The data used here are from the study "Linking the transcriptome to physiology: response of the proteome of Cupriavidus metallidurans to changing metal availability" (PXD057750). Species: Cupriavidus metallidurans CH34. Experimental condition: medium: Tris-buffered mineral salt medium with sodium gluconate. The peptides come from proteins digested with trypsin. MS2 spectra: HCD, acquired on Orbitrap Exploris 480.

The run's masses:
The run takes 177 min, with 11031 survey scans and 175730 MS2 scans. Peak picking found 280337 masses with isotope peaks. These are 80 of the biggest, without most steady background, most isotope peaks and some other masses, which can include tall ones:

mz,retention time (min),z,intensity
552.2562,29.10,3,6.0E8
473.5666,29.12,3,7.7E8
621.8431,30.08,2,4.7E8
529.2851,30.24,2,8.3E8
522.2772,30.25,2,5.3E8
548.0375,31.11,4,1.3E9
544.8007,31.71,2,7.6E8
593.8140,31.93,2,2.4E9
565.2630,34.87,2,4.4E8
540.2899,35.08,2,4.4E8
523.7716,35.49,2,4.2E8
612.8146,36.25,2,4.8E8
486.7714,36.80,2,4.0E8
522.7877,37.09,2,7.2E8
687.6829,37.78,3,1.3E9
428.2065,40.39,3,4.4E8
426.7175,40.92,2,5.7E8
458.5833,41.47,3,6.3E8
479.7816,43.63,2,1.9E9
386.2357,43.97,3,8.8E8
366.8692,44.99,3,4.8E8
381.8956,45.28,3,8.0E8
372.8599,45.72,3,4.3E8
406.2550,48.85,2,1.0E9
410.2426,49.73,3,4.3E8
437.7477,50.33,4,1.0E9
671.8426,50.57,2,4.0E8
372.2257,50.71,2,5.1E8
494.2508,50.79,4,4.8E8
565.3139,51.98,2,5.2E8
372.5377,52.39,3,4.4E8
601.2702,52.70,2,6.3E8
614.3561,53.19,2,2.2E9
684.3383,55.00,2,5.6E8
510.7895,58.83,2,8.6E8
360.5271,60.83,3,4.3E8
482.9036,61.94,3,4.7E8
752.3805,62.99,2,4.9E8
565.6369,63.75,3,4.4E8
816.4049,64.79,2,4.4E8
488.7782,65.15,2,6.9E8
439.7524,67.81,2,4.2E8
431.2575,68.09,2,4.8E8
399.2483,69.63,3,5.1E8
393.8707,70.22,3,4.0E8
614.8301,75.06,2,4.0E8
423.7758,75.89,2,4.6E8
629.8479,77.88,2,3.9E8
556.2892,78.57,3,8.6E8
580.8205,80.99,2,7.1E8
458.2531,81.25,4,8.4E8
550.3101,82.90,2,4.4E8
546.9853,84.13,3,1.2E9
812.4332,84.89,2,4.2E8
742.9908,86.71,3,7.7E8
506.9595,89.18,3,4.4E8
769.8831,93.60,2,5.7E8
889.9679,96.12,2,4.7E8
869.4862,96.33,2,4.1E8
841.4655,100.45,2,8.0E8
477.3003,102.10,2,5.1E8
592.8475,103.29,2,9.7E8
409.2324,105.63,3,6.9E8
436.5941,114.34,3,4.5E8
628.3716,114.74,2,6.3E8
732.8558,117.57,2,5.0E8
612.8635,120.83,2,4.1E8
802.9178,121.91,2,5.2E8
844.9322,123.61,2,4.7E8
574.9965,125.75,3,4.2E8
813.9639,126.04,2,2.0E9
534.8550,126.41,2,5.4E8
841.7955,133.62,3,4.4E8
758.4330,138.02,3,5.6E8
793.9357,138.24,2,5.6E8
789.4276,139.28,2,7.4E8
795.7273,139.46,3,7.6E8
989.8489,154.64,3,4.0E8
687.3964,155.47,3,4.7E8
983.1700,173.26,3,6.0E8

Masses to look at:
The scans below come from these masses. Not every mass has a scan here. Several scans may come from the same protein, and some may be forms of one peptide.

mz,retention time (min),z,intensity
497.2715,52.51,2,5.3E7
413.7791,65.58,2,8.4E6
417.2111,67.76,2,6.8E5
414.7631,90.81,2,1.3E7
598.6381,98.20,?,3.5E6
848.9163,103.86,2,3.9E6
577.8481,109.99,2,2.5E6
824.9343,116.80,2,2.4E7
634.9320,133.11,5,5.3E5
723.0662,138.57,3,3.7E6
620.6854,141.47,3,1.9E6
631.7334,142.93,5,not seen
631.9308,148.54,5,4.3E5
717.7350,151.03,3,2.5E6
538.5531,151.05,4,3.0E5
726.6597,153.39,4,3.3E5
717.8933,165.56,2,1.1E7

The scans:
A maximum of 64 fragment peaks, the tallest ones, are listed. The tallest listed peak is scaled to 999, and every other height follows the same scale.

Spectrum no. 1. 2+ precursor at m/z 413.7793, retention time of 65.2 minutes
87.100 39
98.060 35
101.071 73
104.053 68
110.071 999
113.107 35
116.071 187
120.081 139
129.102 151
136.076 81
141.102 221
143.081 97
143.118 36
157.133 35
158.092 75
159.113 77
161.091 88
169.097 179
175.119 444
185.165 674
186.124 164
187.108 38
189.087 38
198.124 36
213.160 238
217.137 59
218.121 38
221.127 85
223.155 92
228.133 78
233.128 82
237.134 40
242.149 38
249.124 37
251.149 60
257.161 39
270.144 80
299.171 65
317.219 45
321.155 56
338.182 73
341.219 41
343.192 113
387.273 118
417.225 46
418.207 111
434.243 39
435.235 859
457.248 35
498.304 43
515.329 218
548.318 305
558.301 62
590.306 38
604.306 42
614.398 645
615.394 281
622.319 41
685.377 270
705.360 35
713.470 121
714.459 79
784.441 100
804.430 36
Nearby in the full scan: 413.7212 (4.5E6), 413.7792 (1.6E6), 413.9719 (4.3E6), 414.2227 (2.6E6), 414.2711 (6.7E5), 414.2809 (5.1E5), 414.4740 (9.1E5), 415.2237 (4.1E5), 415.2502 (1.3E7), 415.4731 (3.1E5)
Call: LVVQLVR 90%
Protein: HPr kinase/phosphorylase (hprK, Q1LRP1)
Annotated peaks:
101.07  Q immonium
158.09  y(1)-NH3
175.12  y(1)
185.17  a(2)
213.16  b(2)
257.16  y(2)-NH3
341.22  internal-VQL
387.27  y(3)
498.30  y(4)-NH3
515.33  y(4)
614.40  y(5)
713.47  y(6)

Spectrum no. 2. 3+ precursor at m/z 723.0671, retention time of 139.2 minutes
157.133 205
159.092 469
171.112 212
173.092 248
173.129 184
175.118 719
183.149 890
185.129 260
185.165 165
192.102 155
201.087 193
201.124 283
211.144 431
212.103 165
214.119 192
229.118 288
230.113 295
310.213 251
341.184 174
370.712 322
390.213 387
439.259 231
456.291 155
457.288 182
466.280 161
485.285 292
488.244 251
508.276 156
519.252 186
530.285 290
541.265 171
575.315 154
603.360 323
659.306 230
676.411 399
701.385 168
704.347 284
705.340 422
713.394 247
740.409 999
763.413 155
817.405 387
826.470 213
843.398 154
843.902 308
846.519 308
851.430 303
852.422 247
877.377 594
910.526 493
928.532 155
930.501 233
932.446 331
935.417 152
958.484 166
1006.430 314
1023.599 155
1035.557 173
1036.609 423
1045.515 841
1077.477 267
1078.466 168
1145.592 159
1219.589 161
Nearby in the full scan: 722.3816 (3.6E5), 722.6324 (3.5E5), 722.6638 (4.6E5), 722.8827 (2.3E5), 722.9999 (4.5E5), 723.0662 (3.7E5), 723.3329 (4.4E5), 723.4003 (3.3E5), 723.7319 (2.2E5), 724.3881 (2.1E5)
Call: LPLDSQYLDVLGLPIHM[Oxidation]VK 99%
Protein: HPr kinase/phosphorylase (hprK, Q1LRP1)
Annotated peaks:
183.15  a(2)
211.14  b(2)
370.71  y(6)++
439.26  b(4)
466.28  y(4)-CH4SO
508.28  b(5)-H2O
530.29  y(4)
541.27  internal-PLDSQ
740.41  y(6)
817.41  b(7)
846.52  y(8)-CH4SO
910.53  y(8)
930.50  b(8)
1023.60  y(9)
1045.52  b(9)

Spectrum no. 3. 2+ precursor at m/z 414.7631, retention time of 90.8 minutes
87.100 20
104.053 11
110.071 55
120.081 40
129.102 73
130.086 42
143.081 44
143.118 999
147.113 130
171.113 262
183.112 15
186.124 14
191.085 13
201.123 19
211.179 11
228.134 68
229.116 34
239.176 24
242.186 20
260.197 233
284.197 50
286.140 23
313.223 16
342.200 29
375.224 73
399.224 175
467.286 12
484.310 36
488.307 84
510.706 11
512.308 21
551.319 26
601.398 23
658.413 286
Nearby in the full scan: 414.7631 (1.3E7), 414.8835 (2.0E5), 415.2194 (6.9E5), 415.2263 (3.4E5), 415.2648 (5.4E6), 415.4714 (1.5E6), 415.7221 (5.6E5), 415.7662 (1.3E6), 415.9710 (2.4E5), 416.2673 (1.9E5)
Call: GLGLLDIK 99%
Protein: HPr kinase/phosphorylase (hprK, Q1LRP1)
Annotated peaks:
129.10  y(1)-H2O
130.09  y(1)-NH3
143.12  a(2)
147.11  y(1)
171.11  b(2)
201.12  internal-LD-CO
228.13  b(3)
229.12  internal-LD
242.19  y(2)-H2O
260.20  y(2)
284.20  internal-LGL
342.20  internal-LLD
375.22  y(3)
399.22  internal-GLLD
488.31  y(4)
551.32  b(6)-H2O
658.41  y(6)

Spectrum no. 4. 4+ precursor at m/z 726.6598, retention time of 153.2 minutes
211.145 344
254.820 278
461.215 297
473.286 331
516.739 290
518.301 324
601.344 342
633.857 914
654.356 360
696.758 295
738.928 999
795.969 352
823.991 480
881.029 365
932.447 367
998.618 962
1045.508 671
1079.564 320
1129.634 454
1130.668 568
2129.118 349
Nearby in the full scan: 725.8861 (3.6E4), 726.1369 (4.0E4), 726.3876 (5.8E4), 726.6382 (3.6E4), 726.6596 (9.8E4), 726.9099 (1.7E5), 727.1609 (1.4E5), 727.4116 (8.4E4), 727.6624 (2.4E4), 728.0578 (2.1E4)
Call: LPLDSQYLDVLGLPIHMVK[Carbamidomethyl]IQVAAGR 35%
Protein: HPr kinase/phosphorylase (hprK, Q1LRP1), if the peptide is right
Annotated peaks:
211.15  b(2)
473.29  y(5)
601.34  y(6)
633.86  y(11)++
654.36  b(6)
738.93  y(13)++
823.99  y(15)++
998.62  y(9)
1045.51  b(9)
1129.63  y(10)

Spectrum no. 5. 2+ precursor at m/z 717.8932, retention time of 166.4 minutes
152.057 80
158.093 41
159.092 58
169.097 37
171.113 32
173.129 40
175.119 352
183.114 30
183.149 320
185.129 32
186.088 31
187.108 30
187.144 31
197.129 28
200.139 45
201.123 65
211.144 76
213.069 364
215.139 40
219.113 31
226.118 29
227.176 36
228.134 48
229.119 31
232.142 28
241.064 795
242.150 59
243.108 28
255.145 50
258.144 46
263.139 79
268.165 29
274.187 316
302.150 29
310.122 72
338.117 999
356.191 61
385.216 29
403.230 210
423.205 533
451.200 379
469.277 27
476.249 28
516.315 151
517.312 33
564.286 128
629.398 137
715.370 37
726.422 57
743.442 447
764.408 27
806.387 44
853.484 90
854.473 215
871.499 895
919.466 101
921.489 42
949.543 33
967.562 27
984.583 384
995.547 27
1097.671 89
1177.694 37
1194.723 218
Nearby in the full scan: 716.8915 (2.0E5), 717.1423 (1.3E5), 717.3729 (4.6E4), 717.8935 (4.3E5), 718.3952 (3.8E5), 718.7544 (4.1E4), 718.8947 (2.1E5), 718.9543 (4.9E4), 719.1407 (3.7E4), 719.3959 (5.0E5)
Call: C[Pyro-carbamidomethyl]PPLLQNLLEVR 75%
Protein: HPr kinase/phosphorylase (hprK, Q1LRP1), if the peptide is right
Annotated peaks:
158.09  y(1)-NH3
175.12  y(1)
183.15  internal-PL-CO
200.14  internal-NL-CO
201.12  internal-EV-CO
211.14  internal-PL
213.07  a(2)
227.18  internal-LL
228.13  internal-NL
229.12  internal-EV
241.06  b(2)
242.15  internal-LQ
243.11  internal-QN
274.19  y(2)
310.12  a(3)
338.12  b(3)
356.19  internal-LQN
385.22  y(3)-H2O
403.23  y(3)
423.21  a(4)
451.20  b(4)
469.28  internal-LLQN
516.32  y(4)
564.29  b(5)
629.40  y(5)
743.44  y(6)
806.39  b(7)
853.48  y(7)-H2O
854.47  y(7)-NH3
871.50  y(7)
919.47  b(8)
967.56  y(8)-NH3
984.58  y(8)
1097.67  y(9)
1177.69  y(10)-NH3
1194.72  y(10)

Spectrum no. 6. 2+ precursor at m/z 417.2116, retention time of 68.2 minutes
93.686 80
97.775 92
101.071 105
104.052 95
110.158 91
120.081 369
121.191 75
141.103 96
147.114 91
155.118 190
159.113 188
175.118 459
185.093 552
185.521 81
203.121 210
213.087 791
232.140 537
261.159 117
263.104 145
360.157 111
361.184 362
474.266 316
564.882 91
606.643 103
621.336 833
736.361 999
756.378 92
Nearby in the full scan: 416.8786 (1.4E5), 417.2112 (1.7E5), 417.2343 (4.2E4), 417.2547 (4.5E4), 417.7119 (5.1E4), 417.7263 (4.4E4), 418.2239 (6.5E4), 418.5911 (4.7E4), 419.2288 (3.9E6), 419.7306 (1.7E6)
Call: PDFIEGR 99%
Protein: HPr kinase/phosphorylase (hprK, Q1LRP1)
Annotated peaks:
120.08  F immonium
175.12  y(1)
185.09  a(2)
213.09  b(2)
232.14  y(2)
261.16  internal-FI
263.10  internal-DF
360.16  b(3)
361.18  y(3)
474.27  y(4)
621.34  y(5)
736.36  y(6)

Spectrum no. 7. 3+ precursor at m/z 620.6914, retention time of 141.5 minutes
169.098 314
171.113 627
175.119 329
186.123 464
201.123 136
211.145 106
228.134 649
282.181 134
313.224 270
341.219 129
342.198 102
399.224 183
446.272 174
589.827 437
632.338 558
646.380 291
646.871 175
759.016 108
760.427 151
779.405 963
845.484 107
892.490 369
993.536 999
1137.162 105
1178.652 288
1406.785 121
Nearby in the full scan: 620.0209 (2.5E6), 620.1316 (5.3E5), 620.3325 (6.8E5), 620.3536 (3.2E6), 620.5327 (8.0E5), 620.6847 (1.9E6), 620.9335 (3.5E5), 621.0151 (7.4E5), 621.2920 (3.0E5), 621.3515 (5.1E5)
Compared with scan 3, the neutral mass is about 1031.54 Da heavier. Shared peaks include that scan's b(2) and b(3). Moved by the same mass: that scan's y(1) to 1178.65 (y(10) here).
Call: GLGLLDIK[Carbamidomethyl]TIFGETAVR 90%
Protein: HPr kinase/phosphorylase (hprK, Q1LRP1)
Annotated peaks:
171.11  b(2)
175.12  y(1)
228.13  b(3)
313.22  a(4)
341.22  b(4)
399.22  internal-GLLD
446.27  y(4)
589.83  y(10)++
632.34  y(6)
760.43  y(13)++
779.41  y(7)
845.48  y(15)++
892.49  y(8)
993.54  y(9)
1178.65  y(10)

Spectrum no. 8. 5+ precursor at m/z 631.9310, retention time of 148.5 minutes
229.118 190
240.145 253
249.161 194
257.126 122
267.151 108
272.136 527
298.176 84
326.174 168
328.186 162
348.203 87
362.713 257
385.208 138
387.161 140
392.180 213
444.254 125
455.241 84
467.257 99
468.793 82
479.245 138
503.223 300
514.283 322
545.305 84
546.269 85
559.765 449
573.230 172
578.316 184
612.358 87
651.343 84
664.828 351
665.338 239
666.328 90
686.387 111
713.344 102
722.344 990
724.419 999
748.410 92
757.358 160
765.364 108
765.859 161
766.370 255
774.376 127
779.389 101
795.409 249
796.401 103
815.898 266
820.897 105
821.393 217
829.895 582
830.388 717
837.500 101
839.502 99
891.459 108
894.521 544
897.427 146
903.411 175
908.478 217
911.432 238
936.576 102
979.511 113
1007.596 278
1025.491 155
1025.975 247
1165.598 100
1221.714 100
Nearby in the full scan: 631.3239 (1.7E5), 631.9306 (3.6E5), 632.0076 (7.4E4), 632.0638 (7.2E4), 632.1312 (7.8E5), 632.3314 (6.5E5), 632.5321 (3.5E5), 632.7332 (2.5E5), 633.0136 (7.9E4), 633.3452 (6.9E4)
Call: RN[Deamidated]DGEFERLPLDSQYLDVLGLPIHMVK 98%
Protein: HPr kinase/phosphorylase (hprK, Q1LRP1)
Annotated peaks:
229.12  internal-LD
272.14  b(2)
326.17  internal-PLD
328.19  internal-LDV
348.20  internal-PIH
362.71  y(6)++
385.21  internal-DVLG
387.16  b(3)
392.18  internal-YLD
479.25  internal-PIHM
503.22  b(8)++
514.28  y(4)
559.77  b(9)++
573.23  b(5)
578.32  internal-PIHMV
664.83  b(11)++
713.34  b(12)-H2O++
722.34  b(12)++
724.42  y(6)
757.36  b(13)-NH3++
765.86  b(13)++
820.90  b(14)-H2O++
821.39  b(14)-NH3++
829.90  b(14)++
837.50  y(7)
894.52  y(8)
911.43  b(15)++
1007.60  y(9)
1025.49  b(17)++
1221.71  y(11)

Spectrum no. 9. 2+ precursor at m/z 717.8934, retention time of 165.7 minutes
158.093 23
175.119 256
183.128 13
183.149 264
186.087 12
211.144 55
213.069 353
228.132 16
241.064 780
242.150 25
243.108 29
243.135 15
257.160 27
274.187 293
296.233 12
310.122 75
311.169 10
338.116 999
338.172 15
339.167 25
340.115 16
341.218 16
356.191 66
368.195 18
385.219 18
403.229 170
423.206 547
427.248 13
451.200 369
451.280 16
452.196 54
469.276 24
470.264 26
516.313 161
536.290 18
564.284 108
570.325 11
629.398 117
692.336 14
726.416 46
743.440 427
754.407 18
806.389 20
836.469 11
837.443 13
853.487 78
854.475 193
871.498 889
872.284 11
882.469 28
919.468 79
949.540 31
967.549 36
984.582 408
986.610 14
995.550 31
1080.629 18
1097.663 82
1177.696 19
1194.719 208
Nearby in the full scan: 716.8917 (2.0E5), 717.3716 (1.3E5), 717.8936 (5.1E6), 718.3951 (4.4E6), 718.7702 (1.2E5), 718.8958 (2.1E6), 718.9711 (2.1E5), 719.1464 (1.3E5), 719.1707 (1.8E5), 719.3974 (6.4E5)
Call: C[Pyro-carbamidomethyl]PPLLQNLLEVR 75%
Protein: HPr kinase/phosphorylase (hprK, Q1LRP1), if the peptide is right
Annotated peaks:
158.09  y(1)-NH3
175.12  y(1)
183.15  internal-PL-CO
211.14  internal-PL
213.07  a(2)
228.13  internal-NL
241.06  b(2)
242.15  internal-LQ
243.11  internal-QN
243.14  internal-LE
257.16  y(2)-NH3
274.19  y(2)
310.12  a(3)
338.12  b(3)
341.22  internal-NLL
356.19  internal-LQN
385.22  y(3)-H2O
403.23  y(3)
423.21  a(4)
427.25  y(7)-H2O++
451.20  b(4)
469.28  internal-LLQN
516.31  y(4)
536.29  a(5)
564.28  b(5)
629.40  y(5)
692.34  b(6)
726.42  y(6)-NH3
743.44  y(6)
806.39  b(7)
853.49  y(7)-H2O
854.48  y(7)-NH3
871.50  y(7)
919.47  b(8)
967.55  y(8)-NH3
984.58  y(8)
1097.66  y(9)
1177.70  y(10)-NH3
1194.72  y(10)

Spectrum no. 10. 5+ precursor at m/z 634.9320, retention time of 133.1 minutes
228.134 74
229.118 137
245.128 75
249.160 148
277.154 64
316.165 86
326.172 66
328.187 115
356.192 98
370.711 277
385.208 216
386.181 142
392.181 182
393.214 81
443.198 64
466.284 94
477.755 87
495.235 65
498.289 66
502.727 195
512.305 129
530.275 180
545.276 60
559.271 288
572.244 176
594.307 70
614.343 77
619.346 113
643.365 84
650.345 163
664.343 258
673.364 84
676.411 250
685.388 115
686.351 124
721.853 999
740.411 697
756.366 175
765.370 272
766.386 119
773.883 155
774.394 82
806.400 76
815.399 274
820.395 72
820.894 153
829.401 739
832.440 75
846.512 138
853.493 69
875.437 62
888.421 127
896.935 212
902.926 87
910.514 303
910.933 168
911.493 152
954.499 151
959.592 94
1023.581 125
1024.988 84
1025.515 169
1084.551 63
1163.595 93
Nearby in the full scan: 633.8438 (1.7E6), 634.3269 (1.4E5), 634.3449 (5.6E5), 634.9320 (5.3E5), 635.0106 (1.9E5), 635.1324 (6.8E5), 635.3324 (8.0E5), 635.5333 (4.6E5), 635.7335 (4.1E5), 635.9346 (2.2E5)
Against scan 2, this peptide measures about 1003.44 Da heavier. Recurring here: scan 2's y(4), y(6), y(6)++ and y(8).
Call: RNDGEFERLPLDSQYLDVLGLPIHM[Oxidation]VK 99%
Protein: HPr kinase/phosphorylase (hprK, Q1LRP1)
Annotated peaks:
229.12  internal-LD
249.16  internal-YL-CO
277.15  internal-YL
326.17  internal-PLD
328.19  internal-LDV
370.71  y(6)++
385.21  internal-DVLG
386.18  b(3)
392.18  internal-YLD
393.21  y(3)
443.20  b(4)
495.24  internal-PIHM[Oxidation]
502.73  b(8)++
512.31  y(9)++
530.28  y(4)
559.27  b(9)++
572.24  b(5)
594.31  internal-PIHM[Oxidation]V
619.35  y(11)++
643.37  y(5)
664.34  b(11)++
676.41  y(6)-CH4SO
721.85  b(12)++
740.41  y(6)
756.37  b(13)-H2O++
765.37  b(13)++
820.40  b(14)-H2O++
820.89  b(14)-NH3++
829.40  b(14)++
853.49  y(7)
910.51  y(8)
910.93  b(15)++
1024.99  b(17)++

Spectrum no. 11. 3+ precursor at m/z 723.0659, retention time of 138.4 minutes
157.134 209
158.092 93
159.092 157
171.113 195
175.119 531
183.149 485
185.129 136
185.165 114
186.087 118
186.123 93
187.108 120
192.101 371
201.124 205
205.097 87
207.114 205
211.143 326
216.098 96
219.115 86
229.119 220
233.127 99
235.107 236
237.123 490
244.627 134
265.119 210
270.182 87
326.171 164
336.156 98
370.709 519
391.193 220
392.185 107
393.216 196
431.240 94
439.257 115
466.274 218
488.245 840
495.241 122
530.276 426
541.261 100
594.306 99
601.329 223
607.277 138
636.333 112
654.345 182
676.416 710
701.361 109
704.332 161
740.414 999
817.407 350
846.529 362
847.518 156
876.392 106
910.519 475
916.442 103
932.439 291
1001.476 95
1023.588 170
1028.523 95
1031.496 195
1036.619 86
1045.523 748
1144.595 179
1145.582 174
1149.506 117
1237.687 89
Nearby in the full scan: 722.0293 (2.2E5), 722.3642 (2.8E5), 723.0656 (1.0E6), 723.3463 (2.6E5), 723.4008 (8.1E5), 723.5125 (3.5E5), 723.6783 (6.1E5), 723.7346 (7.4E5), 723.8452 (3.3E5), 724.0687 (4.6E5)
Same precursor as scan 2. The peaks in common include that scan's b(4), b(7), b(9), y(4), y(6), y(6)++, y(8) and y(9).
Call: LPLDSQYLDVLGLPIHM[Oxidation]VK 98%
Protein: HPr kinase/phosphorylase (hprK, Q1LRP1)
Annotated peaks:
183.15  a(2)
211.14  b(2)
270.18  internal-VLG
326.17  internal-PLD
370.71  y(6)++
393.22  y(3)
439.26  b(4)
466.27  y(4)-CH4SO
495.24  internal-PIHM[Oxidation]
530.28  y(4)
541.26  internal-PLDSQ
594.31  internal-PIHM[Oxidation]V
636.33  b(6)-H2O
654.35  b(6)
676.42  y(6)-CH4SO
740.41  y(6)
817.41  b(7)
910.52  y(8)
1023.59  y(9)
1045.52  b(9)
1144.60  b(10)
1237.69  y(11)

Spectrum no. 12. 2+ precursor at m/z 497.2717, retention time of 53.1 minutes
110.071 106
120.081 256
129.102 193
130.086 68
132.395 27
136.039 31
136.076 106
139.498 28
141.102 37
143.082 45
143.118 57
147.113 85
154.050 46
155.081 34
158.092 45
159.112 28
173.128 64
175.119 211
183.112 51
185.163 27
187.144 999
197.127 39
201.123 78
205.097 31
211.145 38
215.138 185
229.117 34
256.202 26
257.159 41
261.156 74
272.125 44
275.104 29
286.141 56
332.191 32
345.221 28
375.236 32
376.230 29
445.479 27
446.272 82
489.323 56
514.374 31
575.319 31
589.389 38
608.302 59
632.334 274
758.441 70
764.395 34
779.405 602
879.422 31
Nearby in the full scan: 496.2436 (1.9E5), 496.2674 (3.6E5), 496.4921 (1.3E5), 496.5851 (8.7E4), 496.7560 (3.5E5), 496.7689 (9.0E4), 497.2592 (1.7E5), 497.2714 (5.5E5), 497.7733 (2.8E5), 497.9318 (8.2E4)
Relative to scan 7, the neutral mass is about 866.52 Da lighter. Recurring here: that scan's y(1), y(4), y(6) and y(7).
Call: TIFGETAVR 99%
Protein: HPr kinase/phosphorylase (hprK, Q1LRP1)
Annotated peaks:
120.08  F immonium
158.09  y(1)-NH3
175.12  y(1)
187.14  a(2)
197.13  b(2)-H2O
205.10  internal-FG
215.14  b(2)
257.16  y(2)-NH3
345.22  y(3)
446.27  y(4)
575.32  y(5)
632.33  y(6)
779.41  y(7)
Probable second peptide in the scan: IDGVEFAGGK [z=2] - y(1) 147.11, b(2) 229.12, y(3) 261.16, b(3) 286.14, y(4) 332.19, y(6) 608.30, y(8) 764.40, y(9) 879.42

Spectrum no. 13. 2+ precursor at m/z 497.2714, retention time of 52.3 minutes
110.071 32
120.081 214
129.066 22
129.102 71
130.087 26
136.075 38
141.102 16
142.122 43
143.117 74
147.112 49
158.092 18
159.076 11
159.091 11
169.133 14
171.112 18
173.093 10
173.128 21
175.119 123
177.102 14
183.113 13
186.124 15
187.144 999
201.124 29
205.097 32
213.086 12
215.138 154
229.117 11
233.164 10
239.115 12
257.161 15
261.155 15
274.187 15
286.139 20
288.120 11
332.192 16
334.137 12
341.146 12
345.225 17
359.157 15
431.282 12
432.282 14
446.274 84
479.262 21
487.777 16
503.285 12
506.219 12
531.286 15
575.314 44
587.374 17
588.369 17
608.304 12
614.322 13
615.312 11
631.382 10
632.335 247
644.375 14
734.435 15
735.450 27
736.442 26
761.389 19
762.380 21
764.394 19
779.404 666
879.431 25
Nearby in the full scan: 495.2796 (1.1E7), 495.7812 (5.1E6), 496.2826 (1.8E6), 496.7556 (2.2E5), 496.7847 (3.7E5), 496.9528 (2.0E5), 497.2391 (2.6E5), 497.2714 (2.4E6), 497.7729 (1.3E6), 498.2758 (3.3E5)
Same precursor as scan 12. Shared peaks include that scan's b(2), y(1), y(3), y(4), y(5), y(6) and y(7).
Call: TIFGETAVR 99%
Protein: HPr kinase/phosphorylase (hprK, Q1LRP1)
Annotated peaks:
120.08  F immonium
143.12  internal-AV-CO
158.09  y(1)-NH3
171.11  internal-AV
173.09  internal-TA
175.12  y(1)
177.10  internal-FG-CO
187.14  a(2)
205.10  internal-FG
215.14  b(2)
257.16  y(2)-NH3
274.19  y(2)
288.12  internal-GET
334.14  internal-FGE
345.23  y(3)
359.16  internal-GETA
446.27  y(4)
575.31  y(5)
614.32  y(6)-H2O
615.31  y(6)-NH3
632.34  y(6)
761.39  y(7)-H2O
762.38  y(7)-NH3
779.40  y(7)
Probable second peptide in the scan: IDGVEFAGGK [z=2] - y(1) 147.11, b(2) 229.12, y(3) 261.16, b(3) 286.14, y(4) 332.19, y(5) 479.26, y(6) 608.30, y(8) 764.39

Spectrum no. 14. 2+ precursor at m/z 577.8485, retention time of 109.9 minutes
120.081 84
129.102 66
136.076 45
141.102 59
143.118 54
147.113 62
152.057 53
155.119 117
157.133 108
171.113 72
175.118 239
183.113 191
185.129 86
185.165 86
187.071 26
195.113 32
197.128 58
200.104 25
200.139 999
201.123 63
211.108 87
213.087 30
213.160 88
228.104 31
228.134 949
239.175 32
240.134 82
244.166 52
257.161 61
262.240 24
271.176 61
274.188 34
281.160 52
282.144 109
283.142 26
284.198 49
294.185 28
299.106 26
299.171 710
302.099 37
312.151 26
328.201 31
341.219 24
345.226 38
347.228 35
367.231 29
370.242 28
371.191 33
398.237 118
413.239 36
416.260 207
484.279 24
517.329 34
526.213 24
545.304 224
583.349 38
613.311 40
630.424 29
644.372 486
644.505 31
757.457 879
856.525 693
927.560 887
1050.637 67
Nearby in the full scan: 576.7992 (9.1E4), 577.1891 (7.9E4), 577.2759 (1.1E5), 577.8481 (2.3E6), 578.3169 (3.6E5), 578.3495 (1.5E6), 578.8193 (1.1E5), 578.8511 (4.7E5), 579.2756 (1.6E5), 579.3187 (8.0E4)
Call: NLAVLVEAAVR 99%
Protein: HPr kinase/phosphorylase (hprK, Q1LRP1)
Annotated peaks:
143.12  internal-AV-CO
157.13  internal-LA-CO
171.11  internal-AV
175.12  y(1)
185.13  internal-LA
185.17  internal-VL-CO
200.14  a(2)
211.11  b(2)-NH3
213.16  internal-VL
228.13  b(2)
257.16  y(2)-NH3
271.18  a(3)
274.19  y(2)
281.16  b(3)-H2O
282.14  b(3)-NH3
284.20  internal-LAV
299.17  b(3)
328.20  y(3)-NH3
345.23  y(3)
370.24  a(4)
371.19  internal-VEAA
398.24  b(4)
413.24  internal-LVEA
416.26  y(4)
545.30  y(5)
644.37  y(6)
757.46  y(7)
856.53  y(8)
927.56  y(9)

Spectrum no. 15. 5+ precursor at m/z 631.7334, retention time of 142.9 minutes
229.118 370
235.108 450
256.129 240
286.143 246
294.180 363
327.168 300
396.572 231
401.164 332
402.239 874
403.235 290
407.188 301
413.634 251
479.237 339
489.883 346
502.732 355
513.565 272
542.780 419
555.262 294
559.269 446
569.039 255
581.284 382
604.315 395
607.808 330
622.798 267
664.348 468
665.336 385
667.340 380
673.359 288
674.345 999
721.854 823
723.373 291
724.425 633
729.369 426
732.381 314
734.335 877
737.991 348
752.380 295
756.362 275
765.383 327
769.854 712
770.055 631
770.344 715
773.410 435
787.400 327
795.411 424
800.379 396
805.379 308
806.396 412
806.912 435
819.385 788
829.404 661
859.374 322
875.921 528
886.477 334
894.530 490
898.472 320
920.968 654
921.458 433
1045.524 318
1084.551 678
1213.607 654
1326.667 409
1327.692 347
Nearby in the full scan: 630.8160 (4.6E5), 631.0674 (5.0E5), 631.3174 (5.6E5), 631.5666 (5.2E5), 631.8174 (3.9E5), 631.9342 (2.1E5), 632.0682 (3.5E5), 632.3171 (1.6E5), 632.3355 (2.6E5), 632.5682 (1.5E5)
Relative to scan 8, this peptide measures about 0.99 Da lighter. Shared peaks include scan 8's y(6) and y(8). Shifted by that mass, divided by the ion's charge: that scan's b(8)++ to 502.73, b(9)++ to 559.27, b(11)++ to 664.35, b(12)++ to 721.85, b(13)++ to 765.38.
Call: RNDGEFERLPLDSQYLDVLGLPIHMVK 90%
Protein: HPr kinase/phosphorylase (hprK, Q1LRP1)
Annotated peaks:
502.73  b(8)++
559.27  b(9)++
607.81  b(10)++
664.35  b(11)++
721.85  b(12)++
724.43  y(6)
756.36  b(13)-H2O++
765.38  b(13)++
829.40  b(14)++
894.53  y(8)
1327.69  b(11)

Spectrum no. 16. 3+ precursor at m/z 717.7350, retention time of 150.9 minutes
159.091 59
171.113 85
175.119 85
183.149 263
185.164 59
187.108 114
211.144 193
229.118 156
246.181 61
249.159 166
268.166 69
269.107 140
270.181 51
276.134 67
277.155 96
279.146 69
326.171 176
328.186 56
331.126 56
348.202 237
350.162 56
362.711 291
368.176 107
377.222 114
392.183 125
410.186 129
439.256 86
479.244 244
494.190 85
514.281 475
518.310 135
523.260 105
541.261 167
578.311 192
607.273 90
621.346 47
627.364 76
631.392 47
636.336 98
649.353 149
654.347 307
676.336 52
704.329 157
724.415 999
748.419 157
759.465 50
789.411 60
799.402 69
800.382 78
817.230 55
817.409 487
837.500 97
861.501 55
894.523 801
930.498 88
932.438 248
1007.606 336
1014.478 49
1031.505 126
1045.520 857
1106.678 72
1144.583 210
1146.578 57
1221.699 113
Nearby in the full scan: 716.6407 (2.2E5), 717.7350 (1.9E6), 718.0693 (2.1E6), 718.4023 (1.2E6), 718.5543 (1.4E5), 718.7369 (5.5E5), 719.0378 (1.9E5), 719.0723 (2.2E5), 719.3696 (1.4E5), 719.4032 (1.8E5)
Relative to scan 11, this peptide measures about 15.99 Da lighter. Shared peaks include that scan's b(2), b(4), b(6), b(7), b(9) and b(10). Shifted by that mass, divided by the ion's charge: that scan's y(3) to 377.22, y(4) to 514.28, y(6) to 724.42, y(6)++ to 362.71, y(8) to 894.52.
Call: LPLDSQYLDVLGLPIHMVK 95%
Protein: HPr kinase/phosphorylase (hprK, Q1LRP1)
Annotated peaks:
171.11  internal-LG
183.15  a(2)
211.14  b(2)
229.12  internal-LD
246.18  y(2)
249.16  internal-YL-CO
268.17  internal-GLP
269.11  internal-HM
270.18  internal-VLG
277.16  internal-YL
326.17  internal-PLD
328.19  internal-LDV
331.13  internal-DSQ
348.20  internal-PIH
362.71  y(6)++
368.18  internal-HMV
377.22  y(3)
392.18  internal-YLD
439.26  b(4)
479.24  internal-PIHM
494.19  internal-DSQY
514.28  y(4)
541.26  internal-PLDSQ
578.31  internal-PIHMV
627.36  y(5)
636.34  b(6)-H2O
654.35  b(6)
704.33  internal-PLDSQY
724.42  y(6)
789.41  a(7)
799.40  b(7)-H2O
800.38  b(7)-NH3
817.41  b(7)
837.50  y(7)
894.52  y(8)
930.50  b(8)
1007.61  y(9)
1045.52  b(9)
1106.68  y(10)
1144.58  b(10)
1221.70  y(11)

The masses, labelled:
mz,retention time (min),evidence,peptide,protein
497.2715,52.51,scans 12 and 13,TIFGETAVR,hprK
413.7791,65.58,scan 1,LVVQLVR,hprK
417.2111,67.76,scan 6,PDFIEGR,hprK
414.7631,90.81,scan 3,GLGLLDIK,hprK
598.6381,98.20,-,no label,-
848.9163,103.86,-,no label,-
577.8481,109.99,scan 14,NLAVLVEAAVR,hprK
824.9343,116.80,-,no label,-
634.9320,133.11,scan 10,RNDGEFERLPLDSQYLDVLGLPIHM[Oxidation]VK,hprK
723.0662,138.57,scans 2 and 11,LPLDSQYLDVLGLPIHM[Oxidation]VK,hprK
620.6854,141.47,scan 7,GLGLLDIK[Carbamidomethyl]TIFGETAVR,hprK
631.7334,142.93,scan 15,RNDGEFERLPLDSQYLDVLGLPIHMVK,hprK
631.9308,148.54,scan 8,RN[Deamidated]DGEFERLPLDSQYLDVLGLPIHMVK,hprK
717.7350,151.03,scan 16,LPLDSQYLDVLGLPIHMVK,hprK
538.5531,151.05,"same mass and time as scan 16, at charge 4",LPLDSQYLDVLGLPIHMVK,hprK
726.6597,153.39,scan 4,LPLDSQYLDVLGLPIHMVK[Carbamidomethyl]IQVAAGR (only a guess),"hprK, if the peptide is right"
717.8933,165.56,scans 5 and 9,C[Pyro-carbamidomethyl]PPLLQNLLEVR (uncertain),"hprK, if the peptide is right"

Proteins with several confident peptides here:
- Scans 1, 2, 3, 6, 7, 8, 10, 11, 12, 13, 14, 15 and 16: 8 peptides of HPr kinase/phosphorylase (hprK, Q1LRP1). These scans cover residues 194-200, 213-229, 236-269 and 277-287 of its 323 residues. Scans 4, 5 and 9 may belong here too.